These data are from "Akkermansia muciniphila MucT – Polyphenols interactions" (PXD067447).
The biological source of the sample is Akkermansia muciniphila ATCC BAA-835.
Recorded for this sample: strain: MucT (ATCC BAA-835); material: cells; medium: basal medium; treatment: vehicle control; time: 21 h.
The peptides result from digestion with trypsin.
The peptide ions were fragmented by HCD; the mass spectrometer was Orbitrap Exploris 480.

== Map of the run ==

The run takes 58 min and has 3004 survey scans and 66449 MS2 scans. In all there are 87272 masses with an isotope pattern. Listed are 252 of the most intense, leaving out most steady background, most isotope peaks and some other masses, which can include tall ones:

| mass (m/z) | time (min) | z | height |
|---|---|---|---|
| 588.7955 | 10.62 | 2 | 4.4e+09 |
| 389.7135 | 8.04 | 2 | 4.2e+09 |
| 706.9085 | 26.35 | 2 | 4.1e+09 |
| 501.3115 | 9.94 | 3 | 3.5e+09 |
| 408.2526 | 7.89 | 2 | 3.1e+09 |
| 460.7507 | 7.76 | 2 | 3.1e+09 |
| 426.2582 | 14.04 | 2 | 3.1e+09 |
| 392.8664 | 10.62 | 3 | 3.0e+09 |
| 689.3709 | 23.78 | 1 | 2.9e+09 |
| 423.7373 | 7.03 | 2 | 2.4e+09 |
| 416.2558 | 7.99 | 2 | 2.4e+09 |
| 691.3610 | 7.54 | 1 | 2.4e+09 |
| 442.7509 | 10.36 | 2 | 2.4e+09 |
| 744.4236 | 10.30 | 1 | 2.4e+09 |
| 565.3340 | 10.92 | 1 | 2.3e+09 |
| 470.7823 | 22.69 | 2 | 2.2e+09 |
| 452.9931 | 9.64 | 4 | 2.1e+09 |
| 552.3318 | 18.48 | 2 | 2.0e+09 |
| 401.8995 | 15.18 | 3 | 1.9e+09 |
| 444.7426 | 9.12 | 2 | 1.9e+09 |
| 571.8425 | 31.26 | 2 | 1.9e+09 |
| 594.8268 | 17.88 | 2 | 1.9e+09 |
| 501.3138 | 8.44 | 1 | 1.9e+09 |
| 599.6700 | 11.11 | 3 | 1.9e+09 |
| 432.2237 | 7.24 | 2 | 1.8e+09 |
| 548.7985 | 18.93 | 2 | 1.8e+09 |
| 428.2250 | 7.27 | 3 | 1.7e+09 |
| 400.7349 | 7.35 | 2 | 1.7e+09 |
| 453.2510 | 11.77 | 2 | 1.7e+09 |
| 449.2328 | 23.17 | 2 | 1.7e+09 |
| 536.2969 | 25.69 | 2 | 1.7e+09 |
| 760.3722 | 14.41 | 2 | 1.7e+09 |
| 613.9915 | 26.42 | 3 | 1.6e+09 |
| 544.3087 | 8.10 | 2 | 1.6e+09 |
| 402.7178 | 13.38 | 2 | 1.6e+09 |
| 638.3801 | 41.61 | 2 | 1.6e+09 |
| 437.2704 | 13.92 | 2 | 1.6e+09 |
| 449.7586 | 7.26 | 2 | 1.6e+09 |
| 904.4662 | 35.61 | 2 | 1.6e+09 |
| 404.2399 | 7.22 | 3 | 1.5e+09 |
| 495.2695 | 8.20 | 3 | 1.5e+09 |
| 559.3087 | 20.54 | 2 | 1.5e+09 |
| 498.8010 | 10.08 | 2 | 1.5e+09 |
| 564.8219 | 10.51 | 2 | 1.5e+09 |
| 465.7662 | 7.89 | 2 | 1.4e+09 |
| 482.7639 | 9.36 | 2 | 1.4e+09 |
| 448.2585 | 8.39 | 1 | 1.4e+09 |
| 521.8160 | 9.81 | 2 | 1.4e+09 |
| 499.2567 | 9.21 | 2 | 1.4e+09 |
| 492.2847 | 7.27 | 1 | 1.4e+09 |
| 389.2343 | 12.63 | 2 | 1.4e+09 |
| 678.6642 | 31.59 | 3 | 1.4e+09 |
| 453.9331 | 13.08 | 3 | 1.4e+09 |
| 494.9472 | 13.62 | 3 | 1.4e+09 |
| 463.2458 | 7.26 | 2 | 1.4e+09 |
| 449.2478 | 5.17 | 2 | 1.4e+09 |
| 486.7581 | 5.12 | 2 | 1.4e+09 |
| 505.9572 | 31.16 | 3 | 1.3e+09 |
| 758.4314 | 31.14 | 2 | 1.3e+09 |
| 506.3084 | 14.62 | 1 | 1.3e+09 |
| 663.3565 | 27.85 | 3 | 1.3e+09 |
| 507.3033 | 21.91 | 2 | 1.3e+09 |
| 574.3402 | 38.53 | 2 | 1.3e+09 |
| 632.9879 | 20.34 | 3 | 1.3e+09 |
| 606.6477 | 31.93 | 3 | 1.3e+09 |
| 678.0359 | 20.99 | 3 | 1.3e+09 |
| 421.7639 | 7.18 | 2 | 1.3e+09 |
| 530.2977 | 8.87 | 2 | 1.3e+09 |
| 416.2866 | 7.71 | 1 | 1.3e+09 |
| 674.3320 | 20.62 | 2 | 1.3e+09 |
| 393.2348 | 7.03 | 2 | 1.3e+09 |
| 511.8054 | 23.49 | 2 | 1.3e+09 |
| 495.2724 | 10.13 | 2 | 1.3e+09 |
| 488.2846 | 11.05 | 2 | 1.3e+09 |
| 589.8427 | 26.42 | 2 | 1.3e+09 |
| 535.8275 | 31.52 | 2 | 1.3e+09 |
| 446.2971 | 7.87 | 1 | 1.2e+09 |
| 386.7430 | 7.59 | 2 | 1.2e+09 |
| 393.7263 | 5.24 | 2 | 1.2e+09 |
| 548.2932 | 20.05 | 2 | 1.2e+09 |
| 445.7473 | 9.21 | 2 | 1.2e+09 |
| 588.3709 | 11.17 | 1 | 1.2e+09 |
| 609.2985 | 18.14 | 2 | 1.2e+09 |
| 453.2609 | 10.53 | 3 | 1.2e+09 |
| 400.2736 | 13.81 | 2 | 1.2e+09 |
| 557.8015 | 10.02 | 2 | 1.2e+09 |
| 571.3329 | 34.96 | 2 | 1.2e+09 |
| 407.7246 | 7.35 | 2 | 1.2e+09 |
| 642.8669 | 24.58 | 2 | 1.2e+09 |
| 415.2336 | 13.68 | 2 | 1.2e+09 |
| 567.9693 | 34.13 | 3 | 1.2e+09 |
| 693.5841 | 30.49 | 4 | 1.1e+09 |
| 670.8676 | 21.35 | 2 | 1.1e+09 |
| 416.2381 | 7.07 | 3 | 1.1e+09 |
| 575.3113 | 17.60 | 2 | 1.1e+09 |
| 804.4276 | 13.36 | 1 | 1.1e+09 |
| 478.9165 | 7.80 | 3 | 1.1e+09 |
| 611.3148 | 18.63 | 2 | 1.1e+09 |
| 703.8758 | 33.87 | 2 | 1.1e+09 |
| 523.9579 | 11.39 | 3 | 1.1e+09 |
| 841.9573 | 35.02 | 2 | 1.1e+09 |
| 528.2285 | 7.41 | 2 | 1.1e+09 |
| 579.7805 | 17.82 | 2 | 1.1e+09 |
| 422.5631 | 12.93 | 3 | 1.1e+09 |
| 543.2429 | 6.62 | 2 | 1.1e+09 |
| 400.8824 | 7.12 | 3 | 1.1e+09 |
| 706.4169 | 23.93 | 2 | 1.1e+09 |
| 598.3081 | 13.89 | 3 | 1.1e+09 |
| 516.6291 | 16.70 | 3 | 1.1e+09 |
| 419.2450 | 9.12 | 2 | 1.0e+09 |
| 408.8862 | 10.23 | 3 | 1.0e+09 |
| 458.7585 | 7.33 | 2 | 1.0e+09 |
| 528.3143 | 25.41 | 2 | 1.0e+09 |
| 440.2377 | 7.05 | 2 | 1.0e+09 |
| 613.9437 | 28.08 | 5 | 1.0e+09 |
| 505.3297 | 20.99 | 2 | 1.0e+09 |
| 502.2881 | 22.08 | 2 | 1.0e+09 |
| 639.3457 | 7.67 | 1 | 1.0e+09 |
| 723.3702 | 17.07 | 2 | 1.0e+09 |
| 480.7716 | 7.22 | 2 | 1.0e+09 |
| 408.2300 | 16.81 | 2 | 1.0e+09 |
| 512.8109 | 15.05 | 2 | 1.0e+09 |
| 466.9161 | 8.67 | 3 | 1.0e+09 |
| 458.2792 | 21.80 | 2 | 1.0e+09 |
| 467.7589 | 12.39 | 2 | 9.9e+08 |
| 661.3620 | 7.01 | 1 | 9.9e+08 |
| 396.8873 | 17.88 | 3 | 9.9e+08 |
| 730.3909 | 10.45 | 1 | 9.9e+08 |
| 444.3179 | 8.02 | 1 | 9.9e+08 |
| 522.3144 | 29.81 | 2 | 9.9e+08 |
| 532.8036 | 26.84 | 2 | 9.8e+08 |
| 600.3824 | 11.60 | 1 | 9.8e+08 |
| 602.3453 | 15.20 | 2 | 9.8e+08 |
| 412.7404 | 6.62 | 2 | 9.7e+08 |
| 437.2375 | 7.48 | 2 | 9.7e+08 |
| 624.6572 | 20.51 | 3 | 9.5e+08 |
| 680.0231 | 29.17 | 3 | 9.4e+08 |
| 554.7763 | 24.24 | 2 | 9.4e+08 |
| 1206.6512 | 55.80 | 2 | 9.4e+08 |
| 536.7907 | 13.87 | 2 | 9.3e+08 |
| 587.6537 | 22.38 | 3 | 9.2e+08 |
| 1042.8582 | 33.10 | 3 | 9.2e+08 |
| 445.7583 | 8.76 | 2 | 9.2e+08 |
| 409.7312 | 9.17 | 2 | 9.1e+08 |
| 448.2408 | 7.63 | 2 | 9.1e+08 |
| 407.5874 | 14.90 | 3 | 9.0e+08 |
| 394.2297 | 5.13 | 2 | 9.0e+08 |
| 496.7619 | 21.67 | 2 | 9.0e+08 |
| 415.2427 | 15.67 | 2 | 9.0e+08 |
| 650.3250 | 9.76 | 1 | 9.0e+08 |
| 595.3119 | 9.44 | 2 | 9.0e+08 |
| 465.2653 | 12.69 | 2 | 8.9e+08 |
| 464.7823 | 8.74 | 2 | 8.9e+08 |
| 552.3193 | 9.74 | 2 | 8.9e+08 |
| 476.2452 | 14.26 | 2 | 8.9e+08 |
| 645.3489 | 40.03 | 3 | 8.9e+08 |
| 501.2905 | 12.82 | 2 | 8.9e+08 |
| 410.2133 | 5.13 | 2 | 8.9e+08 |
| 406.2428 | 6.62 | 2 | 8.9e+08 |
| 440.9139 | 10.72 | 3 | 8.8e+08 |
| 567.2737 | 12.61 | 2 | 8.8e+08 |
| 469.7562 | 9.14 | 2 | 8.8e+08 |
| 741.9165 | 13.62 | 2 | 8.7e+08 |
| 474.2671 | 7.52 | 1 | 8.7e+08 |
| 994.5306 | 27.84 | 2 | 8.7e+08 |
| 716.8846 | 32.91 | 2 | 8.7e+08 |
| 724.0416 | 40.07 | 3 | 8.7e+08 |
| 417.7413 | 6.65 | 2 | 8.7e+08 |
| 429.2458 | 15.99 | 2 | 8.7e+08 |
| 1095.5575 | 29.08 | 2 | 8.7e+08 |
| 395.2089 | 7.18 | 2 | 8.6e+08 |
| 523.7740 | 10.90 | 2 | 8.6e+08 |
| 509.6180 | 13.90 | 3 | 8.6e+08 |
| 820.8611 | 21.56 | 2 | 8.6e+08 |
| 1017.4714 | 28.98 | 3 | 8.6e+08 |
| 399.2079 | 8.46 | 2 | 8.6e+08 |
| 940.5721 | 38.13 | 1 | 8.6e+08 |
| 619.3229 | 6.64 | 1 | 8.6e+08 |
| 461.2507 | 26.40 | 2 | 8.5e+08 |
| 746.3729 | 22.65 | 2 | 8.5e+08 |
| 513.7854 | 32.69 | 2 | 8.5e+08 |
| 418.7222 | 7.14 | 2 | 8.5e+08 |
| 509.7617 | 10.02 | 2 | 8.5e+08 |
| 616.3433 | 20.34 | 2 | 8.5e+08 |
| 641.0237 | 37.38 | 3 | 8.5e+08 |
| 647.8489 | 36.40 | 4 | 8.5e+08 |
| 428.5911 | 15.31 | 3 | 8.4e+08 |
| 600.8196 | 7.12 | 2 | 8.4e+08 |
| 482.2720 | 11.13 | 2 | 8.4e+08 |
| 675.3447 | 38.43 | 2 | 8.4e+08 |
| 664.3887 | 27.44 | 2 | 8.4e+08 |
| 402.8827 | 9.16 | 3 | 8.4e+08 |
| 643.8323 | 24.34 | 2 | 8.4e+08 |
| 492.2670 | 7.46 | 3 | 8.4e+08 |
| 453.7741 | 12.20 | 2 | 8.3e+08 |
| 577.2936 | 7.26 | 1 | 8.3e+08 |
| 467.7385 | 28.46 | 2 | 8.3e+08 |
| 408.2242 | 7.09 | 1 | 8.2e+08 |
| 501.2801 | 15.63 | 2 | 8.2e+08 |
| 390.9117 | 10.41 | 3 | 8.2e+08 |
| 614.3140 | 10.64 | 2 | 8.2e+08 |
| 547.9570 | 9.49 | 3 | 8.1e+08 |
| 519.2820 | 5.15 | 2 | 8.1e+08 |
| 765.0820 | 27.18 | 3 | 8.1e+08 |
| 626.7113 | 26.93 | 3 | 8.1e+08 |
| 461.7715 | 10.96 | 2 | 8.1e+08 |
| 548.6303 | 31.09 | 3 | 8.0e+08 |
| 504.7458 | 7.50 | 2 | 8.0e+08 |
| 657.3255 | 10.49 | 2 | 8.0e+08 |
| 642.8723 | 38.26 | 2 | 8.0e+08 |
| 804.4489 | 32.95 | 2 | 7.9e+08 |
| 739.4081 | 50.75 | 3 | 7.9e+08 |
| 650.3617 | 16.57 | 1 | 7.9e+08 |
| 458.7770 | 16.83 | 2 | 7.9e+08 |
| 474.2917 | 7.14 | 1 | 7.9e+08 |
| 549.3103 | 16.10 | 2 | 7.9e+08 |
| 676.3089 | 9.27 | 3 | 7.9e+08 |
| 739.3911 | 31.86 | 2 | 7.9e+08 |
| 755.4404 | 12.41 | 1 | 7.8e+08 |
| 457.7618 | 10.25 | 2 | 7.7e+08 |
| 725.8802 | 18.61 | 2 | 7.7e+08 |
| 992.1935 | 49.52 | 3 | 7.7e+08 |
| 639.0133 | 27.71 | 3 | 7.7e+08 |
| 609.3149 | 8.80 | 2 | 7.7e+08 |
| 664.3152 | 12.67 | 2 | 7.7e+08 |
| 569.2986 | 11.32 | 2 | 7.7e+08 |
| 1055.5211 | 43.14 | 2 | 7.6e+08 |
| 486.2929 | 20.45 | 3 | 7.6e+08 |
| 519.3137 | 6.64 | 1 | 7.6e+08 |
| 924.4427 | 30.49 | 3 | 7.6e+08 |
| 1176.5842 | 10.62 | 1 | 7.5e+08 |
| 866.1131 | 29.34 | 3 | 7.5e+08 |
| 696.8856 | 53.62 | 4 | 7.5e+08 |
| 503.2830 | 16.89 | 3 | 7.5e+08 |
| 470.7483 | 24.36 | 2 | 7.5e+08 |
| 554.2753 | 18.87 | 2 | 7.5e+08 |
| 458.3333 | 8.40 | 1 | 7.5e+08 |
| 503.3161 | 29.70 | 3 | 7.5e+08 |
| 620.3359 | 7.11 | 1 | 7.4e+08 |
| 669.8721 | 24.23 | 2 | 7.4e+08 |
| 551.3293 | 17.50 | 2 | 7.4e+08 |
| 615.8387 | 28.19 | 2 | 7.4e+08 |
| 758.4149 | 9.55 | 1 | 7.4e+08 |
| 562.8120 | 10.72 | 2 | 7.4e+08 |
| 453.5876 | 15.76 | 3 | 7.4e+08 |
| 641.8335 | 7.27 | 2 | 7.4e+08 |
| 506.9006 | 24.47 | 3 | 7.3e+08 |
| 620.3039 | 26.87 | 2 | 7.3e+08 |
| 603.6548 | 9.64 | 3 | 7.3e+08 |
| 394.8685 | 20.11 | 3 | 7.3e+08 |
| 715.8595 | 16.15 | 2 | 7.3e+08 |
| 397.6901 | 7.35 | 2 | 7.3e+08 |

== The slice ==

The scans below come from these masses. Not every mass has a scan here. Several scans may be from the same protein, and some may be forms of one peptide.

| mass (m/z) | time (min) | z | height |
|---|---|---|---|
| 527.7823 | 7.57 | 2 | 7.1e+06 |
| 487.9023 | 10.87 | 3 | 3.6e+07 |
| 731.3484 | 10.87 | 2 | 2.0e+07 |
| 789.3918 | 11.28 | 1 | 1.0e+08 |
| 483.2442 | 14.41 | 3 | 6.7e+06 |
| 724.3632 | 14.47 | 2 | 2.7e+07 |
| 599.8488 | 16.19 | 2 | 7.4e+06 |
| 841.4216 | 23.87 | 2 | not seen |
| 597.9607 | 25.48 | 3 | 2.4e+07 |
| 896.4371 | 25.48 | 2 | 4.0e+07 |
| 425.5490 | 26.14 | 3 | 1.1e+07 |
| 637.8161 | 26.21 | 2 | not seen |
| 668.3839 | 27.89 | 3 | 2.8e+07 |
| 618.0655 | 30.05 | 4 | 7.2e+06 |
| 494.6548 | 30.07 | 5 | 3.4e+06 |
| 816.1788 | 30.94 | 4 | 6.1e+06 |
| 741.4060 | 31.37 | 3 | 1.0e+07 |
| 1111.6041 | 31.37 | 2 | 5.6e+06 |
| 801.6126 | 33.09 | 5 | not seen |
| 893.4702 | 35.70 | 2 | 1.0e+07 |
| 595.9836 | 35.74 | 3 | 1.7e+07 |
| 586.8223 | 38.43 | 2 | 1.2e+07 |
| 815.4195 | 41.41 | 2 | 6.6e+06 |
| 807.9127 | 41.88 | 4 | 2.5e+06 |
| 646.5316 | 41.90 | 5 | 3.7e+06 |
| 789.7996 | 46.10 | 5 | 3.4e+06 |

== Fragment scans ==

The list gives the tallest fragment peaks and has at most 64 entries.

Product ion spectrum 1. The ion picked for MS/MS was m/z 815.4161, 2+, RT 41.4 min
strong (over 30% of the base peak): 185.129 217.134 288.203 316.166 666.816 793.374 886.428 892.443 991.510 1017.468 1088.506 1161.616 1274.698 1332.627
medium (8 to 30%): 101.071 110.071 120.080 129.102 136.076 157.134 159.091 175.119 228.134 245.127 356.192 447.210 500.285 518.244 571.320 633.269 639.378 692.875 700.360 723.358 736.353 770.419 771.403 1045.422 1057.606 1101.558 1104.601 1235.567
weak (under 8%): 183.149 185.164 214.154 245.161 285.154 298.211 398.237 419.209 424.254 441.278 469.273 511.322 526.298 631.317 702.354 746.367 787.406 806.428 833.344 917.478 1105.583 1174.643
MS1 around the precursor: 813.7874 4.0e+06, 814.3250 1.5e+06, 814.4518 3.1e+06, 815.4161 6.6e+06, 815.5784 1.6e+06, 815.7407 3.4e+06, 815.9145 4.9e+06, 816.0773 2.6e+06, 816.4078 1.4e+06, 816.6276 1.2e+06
Ions assigned:
ion	m/z
imm(F)	120.08
a(2)	157.13
y(1)	175.12
b(2)	185.13
int PF-CO	217.13
int PF	245.13
y(2)	288.20
b(3)	298.21
int PFA	316.17
int PFAM	447.21
y(4)	500.29
int PFAMA	518.24
y(5)	571.32
int PFAMAD	633.27
y(12)^2+	666.82
y(6)	700.36
y(13)^2+	723.36
y(8)	886.43
y(9)	1017.47
y(10)	1088.51
y(11)	1235.57
y(12)	1332.63
Best hit: ALLPFAMADEAPDIR
Estimated probability: 99%
Next best: none close
Source protein: Uncharacterized protein (Amuc_1272, B2URL2)
Likely interfering peptide: AGVQIGLVVGGGNFWR [z=2] - b(3) 228.13, b(4) 356.19, b(5) 469.27, b(6) 526.30, b(7) 639.38, y(6) 736.35, y(7) 793.37, y(8) 892.44, y(9) 991.51, y(10) 1104.60, y(11) 1161.62, y(12) 1274.70

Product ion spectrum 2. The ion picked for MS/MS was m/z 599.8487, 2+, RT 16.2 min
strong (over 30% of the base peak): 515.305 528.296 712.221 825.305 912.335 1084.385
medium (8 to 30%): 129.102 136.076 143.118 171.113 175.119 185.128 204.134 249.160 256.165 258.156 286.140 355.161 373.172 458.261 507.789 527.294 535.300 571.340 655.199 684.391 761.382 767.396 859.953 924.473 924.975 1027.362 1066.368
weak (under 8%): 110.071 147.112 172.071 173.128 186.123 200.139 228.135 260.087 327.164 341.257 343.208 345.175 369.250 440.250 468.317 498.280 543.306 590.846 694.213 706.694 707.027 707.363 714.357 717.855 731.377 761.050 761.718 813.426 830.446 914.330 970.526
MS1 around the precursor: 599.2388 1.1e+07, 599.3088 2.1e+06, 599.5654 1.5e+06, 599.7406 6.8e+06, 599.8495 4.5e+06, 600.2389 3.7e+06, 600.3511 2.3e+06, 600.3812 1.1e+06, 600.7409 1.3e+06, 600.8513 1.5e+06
Ions assigned:
ion	m/z
y(1)	175.12
b(2)	185.13
b(3)	256.17
a(4)	341.26
b(4)	369.25
b(5)	468.32
y(4)-NH3	498.28
y(9)^2+	507.79
y(4)	515.31
y(10)^2+	543.31
precursor-H2O^2+	590.85
b(7)	684.39
y(6)-NH3	714.36
y(6)	731.38
y(7)-NH3	813.43
y(7)	830.45
Best hit: LAALVTDPSRR
Estimated probability: 99%
Next best: none close
Source protein: Uncharacterized protein (Amuc_1272, B2URL2)

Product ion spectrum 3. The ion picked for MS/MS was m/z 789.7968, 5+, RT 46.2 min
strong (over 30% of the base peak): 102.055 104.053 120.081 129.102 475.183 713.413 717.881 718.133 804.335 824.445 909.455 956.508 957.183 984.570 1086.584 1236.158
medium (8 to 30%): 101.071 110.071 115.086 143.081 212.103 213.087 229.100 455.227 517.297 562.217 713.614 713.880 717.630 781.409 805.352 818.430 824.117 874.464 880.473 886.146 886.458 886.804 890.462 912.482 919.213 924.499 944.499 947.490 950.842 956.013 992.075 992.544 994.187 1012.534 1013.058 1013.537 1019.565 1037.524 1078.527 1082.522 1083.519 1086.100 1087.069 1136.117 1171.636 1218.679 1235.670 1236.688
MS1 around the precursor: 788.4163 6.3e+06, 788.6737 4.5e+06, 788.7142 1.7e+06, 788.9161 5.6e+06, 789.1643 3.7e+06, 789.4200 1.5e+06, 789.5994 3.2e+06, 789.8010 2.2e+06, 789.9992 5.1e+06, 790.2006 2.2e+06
Ions assigned:
ion	m/z
imm(Q)	101.07
imm(E)	102.06
imm(M)	104.05
imm(H)	110.07
a(2)	115.09
imm(F)	120.08
y(1)-H2O	129.10
b(2)	143.08
int PDFD	475.18
y(4)	517.30
int PDFDS	562.22
y(6)	713.41
y(22)^3+	824.12
y(22)^3+ iso1	824.45
y(24)^3+	886.15
y(16)^2+	912.48
y(17)-NH3^2+	947.49
y(17)^2+	956.01
y(26)^3+	956.51
y(9)	984.57
y(18)^2+	1012.53
y(19)^2+	1086.10
y(22)^2+	1235.67
Best hit: AAMPDFDSLEPNSVEAVFLSHSHLDHLGTLPVLQEK as its M+1 isotope
Estimated probability: 75%
Next best: AAMPDFDSLEPN(+0.98)SVEAVFLSHSHLDHLGTLPVLQEK - 15%
Either deamidation, or the instrument picked a heavier isotope.
Source protein: Beta-lactamase domain protein (Amuc_1883, B2UN86)

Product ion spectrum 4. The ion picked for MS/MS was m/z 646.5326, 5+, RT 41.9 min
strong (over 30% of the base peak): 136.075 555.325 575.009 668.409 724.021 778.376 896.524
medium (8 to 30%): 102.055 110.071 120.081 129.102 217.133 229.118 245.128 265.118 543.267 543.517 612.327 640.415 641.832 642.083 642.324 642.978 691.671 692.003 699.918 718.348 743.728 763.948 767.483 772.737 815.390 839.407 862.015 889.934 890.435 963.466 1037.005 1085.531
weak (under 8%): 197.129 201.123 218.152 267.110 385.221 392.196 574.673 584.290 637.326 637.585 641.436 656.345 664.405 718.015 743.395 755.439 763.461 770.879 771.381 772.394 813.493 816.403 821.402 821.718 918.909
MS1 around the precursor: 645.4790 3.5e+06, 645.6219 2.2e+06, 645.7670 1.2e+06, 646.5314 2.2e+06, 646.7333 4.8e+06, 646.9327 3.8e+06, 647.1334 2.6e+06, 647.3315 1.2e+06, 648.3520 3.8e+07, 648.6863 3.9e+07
Ions assigned:
ion	m/z
imm(E)	102.06
imm(H)	110.07
imm(F)	120.08
y(1)-H2O	129.10
imm(Y)	136.08
y(2)-NH3	201.12
int PF-CO	217.13
y(2)	218.15
int LD	229.12
int PF	245.13
b(3)	385.22
int PFF	392.20
b(5)	555.33
y(5)	612.33
a(6)	640.42
y(11)^2+	656.35
b(6)	668.41
y(17)^3+	691.67
y(17)^3+ iso1	692.00
y(18)^3+	724.02
b(7)	767.48
y(13)^2+	770.88
y(13)^2+ iso1	771.38
y(19)^3+	778.38
y(14)^2+	839.41
y(15)^2+	889.93
y(15)^2+ iso1	890.44
b(8)	896.52
y(16)^2+	963.47
y(17)^2+	1037.01
y(18)^2+	1085.53
Best hit: RLDLGIVEYPFFTHNDLDRLSDAWHAK
Estimated probability: 99%
Next best: none close
Source protein: Beta-lactamase domain protein (Amuc_1883, B2UN86)

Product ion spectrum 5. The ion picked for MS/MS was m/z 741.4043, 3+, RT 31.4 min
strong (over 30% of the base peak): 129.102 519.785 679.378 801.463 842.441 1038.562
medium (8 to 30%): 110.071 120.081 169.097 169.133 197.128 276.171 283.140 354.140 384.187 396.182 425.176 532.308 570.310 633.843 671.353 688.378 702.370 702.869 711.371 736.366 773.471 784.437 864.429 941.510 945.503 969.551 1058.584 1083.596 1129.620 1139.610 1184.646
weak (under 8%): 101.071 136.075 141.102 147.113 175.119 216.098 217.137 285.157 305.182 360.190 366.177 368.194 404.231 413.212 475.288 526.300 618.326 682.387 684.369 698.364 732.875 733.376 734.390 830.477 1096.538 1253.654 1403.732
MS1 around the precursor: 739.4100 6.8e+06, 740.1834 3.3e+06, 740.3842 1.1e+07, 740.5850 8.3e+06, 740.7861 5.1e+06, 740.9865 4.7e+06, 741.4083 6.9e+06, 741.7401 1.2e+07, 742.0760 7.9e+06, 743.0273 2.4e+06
Ions assigned:
ion	m/z
imm(Q)	101.07
imm(F)	120.08
y(1)-H2O	129.10
imm(Y)	136.08
int PA-CO	141.10
y(1)	147.11
int PA	169.10
int PV-CO	169.13
int PV	197.13
int NT	216.10
b(2)	276.17
int PAN	283.14
int QGV	285.16
y(3)	305.18
int PVY	360.19
int PANT	384.19
b(3)	404.23
y(8)-NH3^2+	413.21
y(5)	475.29
y(10)^2+	519.79
y(6)	532.31
y(11)^2+	570.31
y(12)-H2O^2+	618.33
b(6)-NH3	671.35
y(7)	679.38
b(6)	688.38
y(14)-H2O^2+	702.37
y(14)-H2O^2+ iso1	702.87
y(14)^2+	711.37
a(7)	773.47
b(7)-NH3	784.44
b(7)	801.46
y(8)	842.44
y(9)	941.51
b(9)	969.55
y(10)	1038.56
b(10)	1083.60
y(11)	1139.61
b(11)	1184.65
y(12)	1253.65
y(14)-H2O	1403.73
Best hit: FKQQGVIPANTPVYFGGLSAK
Estimated probability: 99%
Next best: none close
Source protein: Beta-lactamase domain protein (Amuc_1883, B2UN86)

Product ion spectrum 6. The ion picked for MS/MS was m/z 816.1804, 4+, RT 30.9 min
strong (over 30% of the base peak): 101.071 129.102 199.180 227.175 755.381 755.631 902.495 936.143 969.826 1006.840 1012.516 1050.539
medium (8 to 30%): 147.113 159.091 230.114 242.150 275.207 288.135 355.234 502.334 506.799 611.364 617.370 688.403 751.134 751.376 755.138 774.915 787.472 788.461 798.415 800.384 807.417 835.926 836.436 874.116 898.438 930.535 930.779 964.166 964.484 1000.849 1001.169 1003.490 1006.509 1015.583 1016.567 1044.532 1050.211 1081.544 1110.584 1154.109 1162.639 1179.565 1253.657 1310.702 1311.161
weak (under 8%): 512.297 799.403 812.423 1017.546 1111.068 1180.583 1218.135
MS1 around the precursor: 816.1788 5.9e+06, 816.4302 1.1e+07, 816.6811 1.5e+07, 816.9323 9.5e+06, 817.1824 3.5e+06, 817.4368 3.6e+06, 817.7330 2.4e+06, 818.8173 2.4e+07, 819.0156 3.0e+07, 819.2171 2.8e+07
Ions assigned: no ion series assigned
Best hit: none found

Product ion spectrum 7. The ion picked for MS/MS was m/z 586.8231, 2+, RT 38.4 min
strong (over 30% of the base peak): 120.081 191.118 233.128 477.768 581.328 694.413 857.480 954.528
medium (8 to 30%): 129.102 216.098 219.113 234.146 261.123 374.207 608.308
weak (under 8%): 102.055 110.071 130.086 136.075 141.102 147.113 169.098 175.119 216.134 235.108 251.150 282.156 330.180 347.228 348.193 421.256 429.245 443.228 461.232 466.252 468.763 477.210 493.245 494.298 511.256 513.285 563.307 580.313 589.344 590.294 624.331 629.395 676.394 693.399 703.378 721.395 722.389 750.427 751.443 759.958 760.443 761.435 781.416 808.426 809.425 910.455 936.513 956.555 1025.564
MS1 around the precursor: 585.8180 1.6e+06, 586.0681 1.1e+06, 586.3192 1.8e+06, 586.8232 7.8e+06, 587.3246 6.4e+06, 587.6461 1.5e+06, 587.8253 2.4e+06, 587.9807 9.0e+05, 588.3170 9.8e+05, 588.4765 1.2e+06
Ions assigned:
ion	m/z
imm(F)	120.08
y(1)-H2O	129.10
y(1)-NH3	130.09
imm(Y)	136.08
int AP-CO	141.10
y(1)	147.11
int AP	169.10
a(2)	191.12
y(2)-H2O	216.13
b(2)	219.11
int PY-CO	233.13
y(2)	234.15
int SF	235.11
int PY	261.12
int LSF-H2O	330.18
y(3)	347.23
int LSF	348.19
int PYL	374.21
y(7)^2+	429.25
y(8)-H2O^2+	468.76
y(8)^2+	477.77
y(4)	494.30
int YLSF	511.26
y(9)^2+	513.29
y(5)	581.33
int PYLSF	608.31
y(6)	694.41
int PYLSFI	721.40
y(7)	857.48
y(8)-H2O	936.51
y(8)	954.53
y(9)	1025.56
Best hit: FAPYLSFISK
Estimated probability: 99%
Next best: none close
Source protein: Uncharacterized protein (Amuc_1272, B2URL2)
Likely interfering peptide: HLGIPAETAAEVLKEFAPPGHR [z=4] - y(1) 175.12, b(2) 251.15, b(4) 421.26, y(4) 466.25, y(5) 563.31, b(6) 589.34, y(8) 910.46

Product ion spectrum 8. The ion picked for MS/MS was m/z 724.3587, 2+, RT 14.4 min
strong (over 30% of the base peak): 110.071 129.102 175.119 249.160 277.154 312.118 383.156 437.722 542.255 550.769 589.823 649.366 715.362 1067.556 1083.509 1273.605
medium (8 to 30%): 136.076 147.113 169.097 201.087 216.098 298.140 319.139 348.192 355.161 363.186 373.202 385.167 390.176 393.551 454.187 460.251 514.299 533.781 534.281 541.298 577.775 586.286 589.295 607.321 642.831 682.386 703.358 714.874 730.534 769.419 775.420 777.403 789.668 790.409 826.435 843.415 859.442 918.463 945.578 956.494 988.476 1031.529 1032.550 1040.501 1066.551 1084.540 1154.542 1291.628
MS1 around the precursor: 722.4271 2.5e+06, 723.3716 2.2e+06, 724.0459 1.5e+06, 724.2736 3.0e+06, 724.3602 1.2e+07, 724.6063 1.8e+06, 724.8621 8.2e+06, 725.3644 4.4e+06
Ions assigned:
ion	m/z
imm(Y)	136.08
int AP	169.10
y(1)	175.12
int EA	201.09
a(2)	249.16
b(2)	277.15
int APE	298.14
b(3)	348.19
y(6)^2+	373.20
y(7)^2+	437.72
y(4)	460.25
y(9)-NH3^2+	542.26
y(9)^2+	550.77
y(10)-NH3^2+	577.78
y(10)^2+	586.29
y(5)	589.30
y(11)^2+	642.83
precursor-H2O^2+	715.36
b(8)	988.48
y(9)-NH3	1083.51
y(10)-NH3	1154.54
b(11)	1273.61
Best hit: YLAPEEREAVDR
Estimated probability: 90%
Next best: none close
Source protein: Uncharacterized protein (Amuc_1272, B2URL2)

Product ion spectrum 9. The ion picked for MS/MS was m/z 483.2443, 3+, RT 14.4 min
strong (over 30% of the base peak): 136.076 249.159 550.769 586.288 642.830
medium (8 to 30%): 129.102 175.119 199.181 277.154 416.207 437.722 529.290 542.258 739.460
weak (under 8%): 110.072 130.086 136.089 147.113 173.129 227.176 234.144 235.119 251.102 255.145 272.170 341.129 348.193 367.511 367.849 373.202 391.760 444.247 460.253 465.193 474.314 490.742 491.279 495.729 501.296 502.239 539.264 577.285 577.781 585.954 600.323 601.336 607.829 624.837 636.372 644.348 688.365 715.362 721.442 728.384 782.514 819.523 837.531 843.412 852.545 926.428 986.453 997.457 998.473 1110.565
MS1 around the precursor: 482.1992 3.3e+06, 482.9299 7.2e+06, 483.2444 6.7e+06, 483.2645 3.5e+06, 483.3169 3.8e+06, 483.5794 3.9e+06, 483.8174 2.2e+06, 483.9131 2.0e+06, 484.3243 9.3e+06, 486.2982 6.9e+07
Same neutral mass as scan 8, at another charge and at about the same time. Shared peaks include scan 8's b(3), y(1), y(4), y(6)^2+, y(7)^2+, y(9)^2+, y(10)^2+ and y(11)^2+.
Ions assigned:
ion	m/z
imm(Y)	136.08
y(1)	175.12
a(2)	249.16
b(2)	277.15
b(3)	348.19
y(6)^2+	373.20
y(7)^2+	437.72
y(4)	460.25
y(8)^2+	502.24
y(9)-NH3^2+	542.26
y(9)^2+	550.77
y(10)-H2O^2+	577.29
y(10)-H2O^2+ iso1	577.78
y(10)^2+	586.29
y(11)^2+	642.83
y(8)-NH3	986.45
Best hit: YLAPEEREAVDR
Estimated probability: 99%
Next best: none close
Source protein: Uncharacterized protein (Amuc_1272, B2URL2)

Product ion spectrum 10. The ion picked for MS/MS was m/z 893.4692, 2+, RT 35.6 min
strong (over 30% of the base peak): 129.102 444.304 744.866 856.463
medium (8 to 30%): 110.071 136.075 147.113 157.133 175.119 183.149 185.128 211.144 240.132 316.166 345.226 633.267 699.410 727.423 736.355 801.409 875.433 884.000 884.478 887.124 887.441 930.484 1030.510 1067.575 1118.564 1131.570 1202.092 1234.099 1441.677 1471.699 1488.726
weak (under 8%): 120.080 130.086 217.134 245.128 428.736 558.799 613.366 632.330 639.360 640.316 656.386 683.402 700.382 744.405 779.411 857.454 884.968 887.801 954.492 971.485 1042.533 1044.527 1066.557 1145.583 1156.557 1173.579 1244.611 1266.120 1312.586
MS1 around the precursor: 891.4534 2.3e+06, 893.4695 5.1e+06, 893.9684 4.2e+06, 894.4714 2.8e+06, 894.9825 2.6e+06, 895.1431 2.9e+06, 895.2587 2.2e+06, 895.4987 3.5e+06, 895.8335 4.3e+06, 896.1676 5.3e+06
Compared with scan 1, this peptide measures about 156.11 Da heavier. Recurring here: that scan's b(2) and y(1). Moved by the same mass: that scan's y(2) to 444.30 (y(3) here), y(4) to 656.39 (y(5) here), y(5) to 727.42 (y(6) here), y(6) to 856.46 (y(7) here), y(8) to 1042.53 (y(9) here).
Ions assigned:
ion	m/z
imm(F)	120.08
a(2)	157.13
y(1)	175.12
int LP-CO	183.15
b(2)	185.13
int LP	211.14
int PF-CO	217.13
int PF	245.13
int PFA	316.17
y(3)	444.30
b(6)	613.37
int PFAMAD	633.27
y(5)-NH3	639.36
y(5)	656.39
y(6)	727.42
y(13)-NH3^2+	736.36
b(7)	744.41
y(13)^2+	744.87
y(14)^2+	801.41
y(7)	856.46
precursor-H2O^2+	884.48
precursor-NH3^2+	884.97
b(9)	930.48
y(8)	971.49
y(9)	1042.53
y(10)-NH3	1156.56
y(10)	1173.58
y(11)	1244.61
y(13)-NH3	1471.70
y(13)	1488.73
Best hit: ALLPFAMADEAPDIRR
Estimated probability: 99%
Next best: none close
Source protein: Uncharacterized protein (Amuc_1272, B2URL2)

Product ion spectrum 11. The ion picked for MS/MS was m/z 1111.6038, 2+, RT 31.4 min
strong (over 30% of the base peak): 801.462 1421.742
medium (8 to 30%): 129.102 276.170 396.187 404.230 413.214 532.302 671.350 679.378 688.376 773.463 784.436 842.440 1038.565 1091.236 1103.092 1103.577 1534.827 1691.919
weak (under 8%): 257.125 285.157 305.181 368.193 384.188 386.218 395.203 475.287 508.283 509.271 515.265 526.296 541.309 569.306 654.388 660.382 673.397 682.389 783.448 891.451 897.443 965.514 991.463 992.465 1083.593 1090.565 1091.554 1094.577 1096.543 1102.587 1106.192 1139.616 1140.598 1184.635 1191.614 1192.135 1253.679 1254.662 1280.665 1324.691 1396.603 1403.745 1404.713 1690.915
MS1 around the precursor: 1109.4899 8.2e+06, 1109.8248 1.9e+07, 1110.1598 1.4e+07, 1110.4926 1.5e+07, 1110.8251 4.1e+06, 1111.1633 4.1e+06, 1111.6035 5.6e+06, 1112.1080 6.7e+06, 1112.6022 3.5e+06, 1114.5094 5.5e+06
The same neutral mass as scan 5, in a different charge state and at about the same time. The peaks in common include scan 5's b(10), b(11), y(3), y(5), y(7), y(8), y(10) and y(11).
Ions assigned:
ion	m/z
y(1)-H2O	129.10
int QQ	257.13
b(2)	276.17
int QGV	285.16
y(3)	305.18
int PANT	384.19
b(3)-H2O	386.22
b(3)	404.23
int QQGV	413.21
y(5)	475.29
b(4)-NH3	515.27
a(6)	660.38
b(6)-NH3	671.35
y(7)	679.38
b(6)	688.38
a(7)	773.46
b(7)-H2O	783.45
b(7)-NH3	784.44
b(7)	801.46
y(8)	842.44
y(19)-NH3^2+	965.51
y(10)	1038.57
b(10)	1083.59
precursor-H2O^2+	1102.59
precursor-NH3^2+	1103.09
y(11)	1139.62
b(11)	1184.64
y(13)	1324.69
y(14)-H2O	1403.75
y(14)-NH3	1404.71
y(14)	1421.74
y(15)	1534.83
Best hit: FKQQGVIPANTPVYFGGLSAK
Estimated probability: 99%
Next best: none close
Source protein: Beta-lactamase domain protein (Amuc_1883, B2UN86)

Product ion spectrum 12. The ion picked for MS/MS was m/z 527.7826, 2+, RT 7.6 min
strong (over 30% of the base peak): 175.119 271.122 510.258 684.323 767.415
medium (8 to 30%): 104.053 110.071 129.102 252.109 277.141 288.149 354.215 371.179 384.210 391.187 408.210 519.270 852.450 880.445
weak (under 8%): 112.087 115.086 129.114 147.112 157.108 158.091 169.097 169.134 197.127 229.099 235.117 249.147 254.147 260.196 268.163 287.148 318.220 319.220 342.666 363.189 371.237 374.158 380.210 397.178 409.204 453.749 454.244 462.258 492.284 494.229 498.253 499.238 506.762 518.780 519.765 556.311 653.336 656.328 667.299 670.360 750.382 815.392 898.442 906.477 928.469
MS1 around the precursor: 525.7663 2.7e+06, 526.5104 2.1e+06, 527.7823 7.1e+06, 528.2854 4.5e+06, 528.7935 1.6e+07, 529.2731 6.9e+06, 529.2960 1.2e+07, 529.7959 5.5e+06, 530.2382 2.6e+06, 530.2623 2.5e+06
Ions assigned:
ion	m/z
imm(M)	104.05
imm(R-NH3)	112.09
imm(R)	129.11
y(1)-H2O	157.11
y(1)-NH3	158.09
int PV-CO	169.13
y(1)	175.12
int PV	197.13
b(2)-NH3	271.12
b(2)	288.15
b(6)^2+	342.67
y(3)-NH3	354.22
y(3)	371.24
y(7)^2+	384.21
b(7)^2+	391.19
y(8)-NH3^2+	453.75
y(8)^2+	462.26
b(4)	499.24
precursor-H2O^2+	518.78
precursor-NH3^2+	519.27
y(5)	556.31
y(6)-NH3	653.34
a(6)	656.33
b(6)-NH3	667.30
y(6)	670.36
b(6)	684.32
y(7)-NH3	750.38
y(7)	767.42
a(8)	852.45
b(8)	880.45
y(8)-NH3	906.48
Best hit: MRPNGQPVR
Estimated probability: 99%
Next best: none close
Source protein: Beta-lactamase domain protein (Amuc_1883, B2UN86)

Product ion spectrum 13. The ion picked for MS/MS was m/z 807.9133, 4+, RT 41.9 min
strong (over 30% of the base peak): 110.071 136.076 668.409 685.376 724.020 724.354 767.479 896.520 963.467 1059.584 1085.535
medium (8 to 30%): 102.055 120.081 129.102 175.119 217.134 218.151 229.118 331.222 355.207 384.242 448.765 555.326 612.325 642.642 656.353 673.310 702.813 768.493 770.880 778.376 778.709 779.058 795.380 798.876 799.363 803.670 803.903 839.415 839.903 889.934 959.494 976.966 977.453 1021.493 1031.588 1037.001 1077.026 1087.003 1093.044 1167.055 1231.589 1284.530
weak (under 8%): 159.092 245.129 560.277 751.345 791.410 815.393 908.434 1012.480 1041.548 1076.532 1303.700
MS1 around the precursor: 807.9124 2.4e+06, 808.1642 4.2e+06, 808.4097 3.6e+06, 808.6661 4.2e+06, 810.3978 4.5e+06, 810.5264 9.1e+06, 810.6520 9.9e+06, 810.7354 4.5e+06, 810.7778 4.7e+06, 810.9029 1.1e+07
The same neutral mass as scan 4, in a different charge state and at about the same time. The peaks in common include that scan's y(13)^2+, y(14)^2+, y(15)^2+, y(16)^2+, y(17)^2+, y(18)^2+, y(18)^3+ and y(19)^3+.
Ions assigned:
ion	m/z
imm(E)	102.06
imm(H)	110.07
imm(F)	120.08
y(1)-H2O	129.10
imm(Y)	136.08
imm(W)	159.09
int PF-CO	217.13
y(2)	218.15
int LD	229.12
int PF	245.13
y(3)	355.21
b(7)^2+	384.24
b(8)^2+	448.77
b(5)	555.33
y(5)	612.33
y(16)^3+	642.64
b(6)	668.41
y(18)^3+	724.02
y(18)^3+ iso1	724.35
b(7)	767.48
y(13)^2+	770.88
y(19)^3+	778.38
y(19)^3+ iso1	778.71
y(14)^2+	839.42
y(15)^2+	889.93
b(8)	896.52
y(16)^2+	963.47
a(9)	1031.59
y(17)^2+	1037.00
b(9)	1059.58
y(18)-H2O^2+	1076.53
y(18)-H2O^2+ iso1	1077.03
y(18)^2+	1085.54
y(19)^2+	1167.06
y(20)^2+	1231.59
b(11)	1303.70
Best hit: RLDLGIVEYPFFTHNDLDRLSDAWHAK
Estimated probability: 99%
Next best: none close
Source protein: Beta-lactamase domain protein (Amuc_1883, B2UN86)

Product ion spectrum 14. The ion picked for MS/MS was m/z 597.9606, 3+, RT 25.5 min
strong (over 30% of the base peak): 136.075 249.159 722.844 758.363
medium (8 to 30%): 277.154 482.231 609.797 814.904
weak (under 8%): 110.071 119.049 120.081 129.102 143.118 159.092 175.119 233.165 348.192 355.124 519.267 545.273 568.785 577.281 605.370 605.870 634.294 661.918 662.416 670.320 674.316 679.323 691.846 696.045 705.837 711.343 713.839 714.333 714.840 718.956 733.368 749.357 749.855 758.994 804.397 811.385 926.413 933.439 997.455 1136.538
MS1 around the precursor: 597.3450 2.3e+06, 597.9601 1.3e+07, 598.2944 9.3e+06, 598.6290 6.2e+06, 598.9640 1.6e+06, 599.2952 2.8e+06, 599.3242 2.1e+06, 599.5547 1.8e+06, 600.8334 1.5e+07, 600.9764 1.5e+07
Compared with scan 9, this peptide measures about 344.15 Da heavier. Recurring here: scan 9's b(2) and b(3). Moved by the same mass, divided by the ion's charge: scan 9's y(1) to 519.27 (y(4) here), y(4) to 804.40 (y(7) here), y(6)^2+ to 545.27 (y(9)^2+ here), y(7)^2+ to 609.80 (y(10)^2+ here), y(8)^2+ to 674.32 (y(11)^2+ here).
Ions assigned:
ion	m/z
imm(Y)	136.08
imm(W)	159.09
a(2)	249.16
b(2)	277.15
b(3)	348.19
y(12)^3+	482.23
y(4)	519.27
y(9)^2+	545.27
y(10)^2+	609.80
y(5)	634.29
y(11)^2+	674.32
y(12)-H2O^2+	713.84
y(12)-NH3^2+	714.33
y(12)-NH3^2+ iso1	714.84
y(12)^2+	722.84
y(6)	733.37
y(13)-H2O^2+	749.36
y(13)-NH3^2+	749.86
y(13)^2+	758.36
y(7)	804.40
y(14)^2+	814.90
y(8)	933.44
Best hit: YLAPEEREAVDRAWS
Estimated probability: 99%
Next best: none close
Source protein: Uncharacterized protein (Amuc_1272, B2URL2)

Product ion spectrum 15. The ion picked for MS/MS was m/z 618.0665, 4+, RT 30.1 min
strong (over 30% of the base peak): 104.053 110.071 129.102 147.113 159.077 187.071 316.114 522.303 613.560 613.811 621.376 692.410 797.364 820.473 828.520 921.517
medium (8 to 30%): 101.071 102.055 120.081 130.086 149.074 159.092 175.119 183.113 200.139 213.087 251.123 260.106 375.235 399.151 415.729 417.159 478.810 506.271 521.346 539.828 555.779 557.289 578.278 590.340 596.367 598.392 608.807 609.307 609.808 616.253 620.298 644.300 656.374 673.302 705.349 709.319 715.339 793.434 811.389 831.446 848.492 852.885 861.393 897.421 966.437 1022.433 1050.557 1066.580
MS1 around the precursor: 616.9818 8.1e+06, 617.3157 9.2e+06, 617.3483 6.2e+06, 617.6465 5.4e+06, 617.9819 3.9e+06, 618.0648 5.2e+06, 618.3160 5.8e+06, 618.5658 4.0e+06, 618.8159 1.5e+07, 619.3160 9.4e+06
Ions assigned:
ion	m/z
a(1)	101.07
imm(E)	102.06
imm(M)	104.05
imm(H)	110.07
y(1)-H2O	129.10
y(1)-NH3	130.09
y(1)	147.11
imm(W)	159.09
a(2)	200.14
int DPDA	399.15
b(8)-H2O^2+	415.73
b(5)-H2O	521.35
y(9)^2+	555.78
b(11)-H2O^2+	557.29
precursor-H2O^4+	613.56
precursor-NH3^4+	613.81
y(10)^2+	620.30
y(17)^3+	644.30
y(6)	656.37
y(12)^2+	705.35
y(7)	793.43
y(14)^2+	811.39
b(8)-NH3	831.45
y(16)^2+	897.42
Best hit: QVVLVHGDPDAVEWMHHTLSAK
Estimated probability: 90%
Next best: none close
Source protein: Beta-lactamase domain protein (Amuc_1883, B2UN86)

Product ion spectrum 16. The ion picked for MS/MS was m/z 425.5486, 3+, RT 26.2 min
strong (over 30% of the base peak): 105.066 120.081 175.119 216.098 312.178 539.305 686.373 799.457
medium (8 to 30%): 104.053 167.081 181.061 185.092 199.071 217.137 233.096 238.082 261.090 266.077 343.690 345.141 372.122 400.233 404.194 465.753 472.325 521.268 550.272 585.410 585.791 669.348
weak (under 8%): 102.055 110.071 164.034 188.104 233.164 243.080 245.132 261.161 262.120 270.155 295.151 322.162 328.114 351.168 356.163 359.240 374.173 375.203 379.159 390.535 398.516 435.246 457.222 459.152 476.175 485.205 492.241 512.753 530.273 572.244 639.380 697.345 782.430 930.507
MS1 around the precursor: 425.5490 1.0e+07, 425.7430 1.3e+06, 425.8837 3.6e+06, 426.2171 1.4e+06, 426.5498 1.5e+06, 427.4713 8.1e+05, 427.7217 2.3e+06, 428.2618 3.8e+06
Ions assigned:
ion	m/z
imm(E)	102.06
imm(M)	104.05
imm(H)	110.07
imm(F)	120.08
y(1)	175.12
a(2)	188.10
b(2)-NH3	199.07
b(2)	216.10
int ML-CO	217.14
int EM-CO	233.10
int LF-CO	233.16
int EM-H2O	243.08
int ML	245.13
int EM	261.09
int LF	261.16
int FN	262.12
y(4)^2+	270.16
y(2)-NH3	295.15
y(2)	312.18
b(3)-NH3	328.11
y(5)^2+	343.69
b(3)	345.14
int EML-H2O	356.16
int EML	374.17
int LFN	375.20
y(6)^2+	400.23
b(4)-NH3	459.15
y(7)^2+	465.75
y(8)-H2O^2+	521.27
y(8)^2+	530.27
y(4)	539.31
b(5)-NH3	572.24
y(9)-NH3^2+	585.79
y(5)-NH3	669.35
y(5)	686.37
y(6)-NH3	782.43
y(6)	799.46
Best hit: SQEMLFNIHR
Estimated probability: 99%
Next best: none close
Source protein: Beta-lactamase domain protein (Amuc_1883, B2UN86)

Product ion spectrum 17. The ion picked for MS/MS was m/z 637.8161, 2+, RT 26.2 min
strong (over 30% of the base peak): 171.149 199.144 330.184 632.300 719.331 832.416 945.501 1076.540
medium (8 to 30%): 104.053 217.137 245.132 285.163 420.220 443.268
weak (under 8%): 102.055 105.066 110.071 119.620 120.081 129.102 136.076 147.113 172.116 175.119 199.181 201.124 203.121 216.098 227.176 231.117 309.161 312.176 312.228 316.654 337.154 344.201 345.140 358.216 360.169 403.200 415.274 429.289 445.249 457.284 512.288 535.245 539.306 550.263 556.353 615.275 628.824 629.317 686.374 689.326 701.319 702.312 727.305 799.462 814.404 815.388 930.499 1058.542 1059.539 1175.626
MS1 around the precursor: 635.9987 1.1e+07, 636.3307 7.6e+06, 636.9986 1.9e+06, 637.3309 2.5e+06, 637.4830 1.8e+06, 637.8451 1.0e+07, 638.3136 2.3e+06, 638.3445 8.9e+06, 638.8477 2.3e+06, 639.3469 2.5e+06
Same neutral mass as scan 16, in a different charge state and at about the same time. The peaks in common include that scan's b(2), b(3), y(1), y(2), y(4), y(5) and y(6).
Ions assigned:
ion	m/z
imm(E)	102.06
imm(M)	104.05
imm(H)	110.07
imm(F)	120.08
y(1)	175.12
b(2)	216.10
y(2)	312.18
b(3)	345.14
y(4)	539.31
y(5)	686.37
y(6)	799.46
y(7)	930.50
y(8)	1059.54
Best hit: SQEMLFNIHR
Estimated probability: 90%
Next best: none close
Source protein: Beta-lactamase domain protein (Amuc_1883, B2UN86)
Likely interfering peptide: VVMIISPDSTGR [z=2] - b(2) 199.14, b(3) 330.18, y(4) 420.22, b(4) 443.27, y(5) 535.25, b(5) 556.35, y(6) 632.30, y(7) 719.33, y(8) 832.42, y(9) 945.50, y(10) 1076.54

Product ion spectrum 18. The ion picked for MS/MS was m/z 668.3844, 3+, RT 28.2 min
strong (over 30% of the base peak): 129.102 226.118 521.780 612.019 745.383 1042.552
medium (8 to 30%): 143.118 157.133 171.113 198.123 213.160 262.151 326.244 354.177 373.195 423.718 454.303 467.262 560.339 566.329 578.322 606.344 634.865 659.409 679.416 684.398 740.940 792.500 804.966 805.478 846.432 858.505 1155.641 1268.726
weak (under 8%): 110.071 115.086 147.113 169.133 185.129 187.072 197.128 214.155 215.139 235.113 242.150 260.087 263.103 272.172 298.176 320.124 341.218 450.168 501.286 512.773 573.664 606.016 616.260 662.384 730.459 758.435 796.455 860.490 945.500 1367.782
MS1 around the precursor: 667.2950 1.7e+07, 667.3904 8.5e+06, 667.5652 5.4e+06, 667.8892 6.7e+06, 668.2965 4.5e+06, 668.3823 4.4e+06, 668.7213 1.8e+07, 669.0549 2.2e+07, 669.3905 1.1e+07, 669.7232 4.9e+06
Ions assigned:
ion	m/z
y(1)-H2O	129.10
y(1)	147.11
b(2)	213.16
b(3)	341.22
b(4)	454.30
precursor-H2O^3+	662.38
b(9)-H2O	1042.55
Best hit: VLQLINSYEELRELRK
Estimated probability: 55%
Next best: none close

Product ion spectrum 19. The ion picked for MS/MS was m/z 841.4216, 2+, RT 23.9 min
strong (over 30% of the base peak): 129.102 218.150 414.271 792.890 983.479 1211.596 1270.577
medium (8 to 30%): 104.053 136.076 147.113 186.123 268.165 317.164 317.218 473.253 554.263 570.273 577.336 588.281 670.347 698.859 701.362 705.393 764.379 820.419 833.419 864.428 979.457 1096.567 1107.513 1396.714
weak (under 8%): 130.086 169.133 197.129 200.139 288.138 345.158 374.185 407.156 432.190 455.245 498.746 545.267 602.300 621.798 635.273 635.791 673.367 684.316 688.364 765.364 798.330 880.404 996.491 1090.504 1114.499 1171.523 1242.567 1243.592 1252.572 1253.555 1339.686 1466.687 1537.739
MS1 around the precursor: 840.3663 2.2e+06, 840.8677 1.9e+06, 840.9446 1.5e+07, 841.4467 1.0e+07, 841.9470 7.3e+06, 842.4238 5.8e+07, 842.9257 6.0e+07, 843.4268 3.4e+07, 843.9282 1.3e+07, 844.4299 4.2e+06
Ions assigned: no ion series assigned
Best hit: no reliable match

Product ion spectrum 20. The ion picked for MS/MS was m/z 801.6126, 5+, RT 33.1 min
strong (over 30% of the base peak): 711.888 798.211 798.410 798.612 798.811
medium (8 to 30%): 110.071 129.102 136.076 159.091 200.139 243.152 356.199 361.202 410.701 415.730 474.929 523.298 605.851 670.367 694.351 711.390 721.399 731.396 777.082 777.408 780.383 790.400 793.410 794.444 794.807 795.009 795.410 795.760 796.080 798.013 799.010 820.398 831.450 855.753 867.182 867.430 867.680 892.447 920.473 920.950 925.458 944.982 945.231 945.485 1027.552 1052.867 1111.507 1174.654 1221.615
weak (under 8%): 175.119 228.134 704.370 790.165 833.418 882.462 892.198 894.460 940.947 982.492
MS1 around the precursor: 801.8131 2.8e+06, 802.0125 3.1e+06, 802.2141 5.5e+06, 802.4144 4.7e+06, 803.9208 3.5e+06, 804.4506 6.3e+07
Ions assigned:
ion	m/z
imm(H)	110.07
imm(W)	159.09
y(1)	175.12
a(2)	200.14
b(2)	228.13
y(4)^2+	243.15
y(6)^2+	356.20
b(8)-H2O^2+	415.73
y(13)^3+	474.93
y(11)^2+	605.85
y(6)-NH3	694.35
y(6)	711.39
y(13)^2+	711.89
y(14)^2+	777.41
precursor-H2O^5+	798.01
precursor-NH3^5+	798.21
precursor-NH3^5+ iso1	798.41
precursor-NH3^5+ iso2	798.61
precursor-NH3^5+ iso3	798.81
b(8)-NH3	831.45
y(23)^3+	882.46
y(24)^3+	925.46
y(19)^2+	1027.55
y(28)^3+	1052.87
y(22)-NH3^2+	1221.62
Best hit: QVVLVHGDPDAVEWMHHTLSAKMPDSTIVVPEPGRR
Estimated probability: 90%
Next best: none close
Source protein: Beta-lactamase domain protein (Amuc_1883, B2UN86)

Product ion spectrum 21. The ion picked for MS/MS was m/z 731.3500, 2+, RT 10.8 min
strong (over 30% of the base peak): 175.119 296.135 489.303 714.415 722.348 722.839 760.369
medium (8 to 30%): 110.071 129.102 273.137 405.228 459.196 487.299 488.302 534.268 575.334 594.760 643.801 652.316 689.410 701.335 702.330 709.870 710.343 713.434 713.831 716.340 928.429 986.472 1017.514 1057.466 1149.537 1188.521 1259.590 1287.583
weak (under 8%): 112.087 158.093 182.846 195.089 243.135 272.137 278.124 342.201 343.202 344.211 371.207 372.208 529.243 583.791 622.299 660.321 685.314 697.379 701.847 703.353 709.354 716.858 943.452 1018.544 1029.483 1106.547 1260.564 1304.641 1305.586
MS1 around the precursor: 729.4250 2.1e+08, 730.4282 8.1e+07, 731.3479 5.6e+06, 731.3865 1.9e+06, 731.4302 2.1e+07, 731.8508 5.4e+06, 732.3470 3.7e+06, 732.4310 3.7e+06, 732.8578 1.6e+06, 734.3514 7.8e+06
Ions assigned:
ion	m/z
imm(H)	110.07
imm(R-NH3)	112.09
y(1)-NH3	158.09
y(1)	175.12
b(3)-H2O	278.12
b(3)	296.14
y(3)	405.23
b(4)	459.20
b(9)^2+	529.24
y(4)	534.27
y(9)^2+	583.79
b(10)^2+	594.76
y(10)-NH3^2+	643.80
y(10)^2+	652.32
b(6)-NH3	685.31
b(6)	702.33
precursor-H2O^2+	722.35
precursor-NH3^2+	722.84
y(6)	760.37
b(8)	928.43
y(8)-NH3	986.47
a(9)	1029.48
b(9)	1057.47
y(9)-NH3	1149.54
b(10)	1188.52
a(11)	1259.59
b(11)	1287.58
Best hit: SAHYSRPEEMVR
Estimated probability: 99%
Next best: none close
Source protein: Beta-lactamase domain protein (Amuc_1883, B2UN86)

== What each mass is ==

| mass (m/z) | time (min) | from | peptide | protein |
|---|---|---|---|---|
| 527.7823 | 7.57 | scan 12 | MRPNGQPVR | Beta-lactamase domain protein (B2UN86) |
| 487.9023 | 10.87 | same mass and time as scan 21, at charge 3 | SAHYSRPEEMVR | Beta-lactamase domain protein (B2UN86) |
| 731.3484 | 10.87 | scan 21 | SAHYSRPEEMVR | Beta-lactamase domain protein (B2UN86) |
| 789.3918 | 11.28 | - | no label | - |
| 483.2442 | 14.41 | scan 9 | YLAPEEREAVDR | Uncharacterized protein (B2URL2) |
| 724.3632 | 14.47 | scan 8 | YLAPEEREAVDR | Uncharacterized protein (B2URL2) |
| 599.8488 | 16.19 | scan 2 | LAALVTDPSRR | Uncharacterized protein (B2URL2) |
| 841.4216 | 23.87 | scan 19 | no label | - |
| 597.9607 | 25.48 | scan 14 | YLAPEEREAVDRAWS | Uncharacterized protein (B2URL2) |
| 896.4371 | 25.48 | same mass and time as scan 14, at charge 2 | YLAPEEREAVDRAWS | Uncharacterized protein (B2URL2) |
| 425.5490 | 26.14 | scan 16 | SQEMLFNIHR | Beta-lactamase domain protein (B2UN86) |
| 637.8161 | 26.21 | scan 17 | SQEMLFNIHR | Beta-lactamase domain protein (B2UN86) |
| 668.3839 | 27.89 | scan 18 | VLQLINSYEELRELRK (uncertain) | - |
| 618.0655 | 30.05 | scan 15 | QVVLVHGDPDAVEWMHHTLSAK | Beta-lactamase domain protein (B2UN86) |
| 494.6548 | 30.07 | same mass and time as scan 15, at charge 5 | QVVLVHGDPDAVEWMHHTLSAK | Beta-lactamase domain protein (B2UN86) |
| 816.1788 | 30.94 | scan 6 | no label | - |
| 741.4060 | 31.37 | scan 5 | FKQQGVIPANTPVYFGGLSAK | Beta-lactamase domain protein (B2UN86) |
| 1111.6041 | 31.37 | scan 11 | FKQQGVIPANTPVYFGGLSAK | Beta-lactamase domain protein (B2UN86) |
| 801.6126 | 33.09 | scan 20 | QVVLVHGDPDAVEWMHHTLSAKMPDSTIVVPEPGRR | Beta-lactamase domain protein (B2UN86) |
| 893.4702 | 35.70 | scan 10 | ALLPFAMADEAPDIRR | Uncharacterized protein (B2URL2) |
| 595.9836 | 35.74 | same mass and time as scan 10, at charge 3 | ALLPFAMADEAPDIRR | Uncharacterized protein (B2URL2) |
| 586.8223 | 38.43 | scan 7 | FAPYLSFISK | Uncharacterized protein (B2URL2) |
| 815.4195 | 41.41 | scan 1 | ALLPFAMADEAPDIR | Uncharacterized protein (B2URL2) |
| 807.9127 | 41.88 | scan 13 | RLDLGIVEYPFFTHNDLDRLSDAWHAK | Beta-lactamase domain protein (B2UN86) |
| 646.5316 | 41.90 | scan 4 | RLDLGIVEYPFFTHNDLDRLSDAWHAK | Beta-lactamase domain protein (B2UN86) |
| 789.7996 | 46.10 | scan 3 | AAMPDFDSLEPNSVEAVFLSHSHLDHLGTLPVLQEK as its M+1 isotope (uncertain) | Beta-lactamase domain protein (B2UN86) |

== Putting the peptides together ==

- Scans 1, 2, 7, 8, 9, 10 and 14: 6 peptides of Uncharacterized protein (Amuc_1272, B2URL2). These scans cover residues 17-27, 93-108, 162-171 and 264-278 of its 278 residues.
- Scans 3, 4, 5, 11, 12, 13, 15, 16, 17, 20 and 21: 8 peptides of Beta-lactamase domain protein (Amuc_1883, B2UN86). These scans cover residues 41-76, 107-133, 212-223, 248-278, 378-386 and 416-451 of its 456 residues.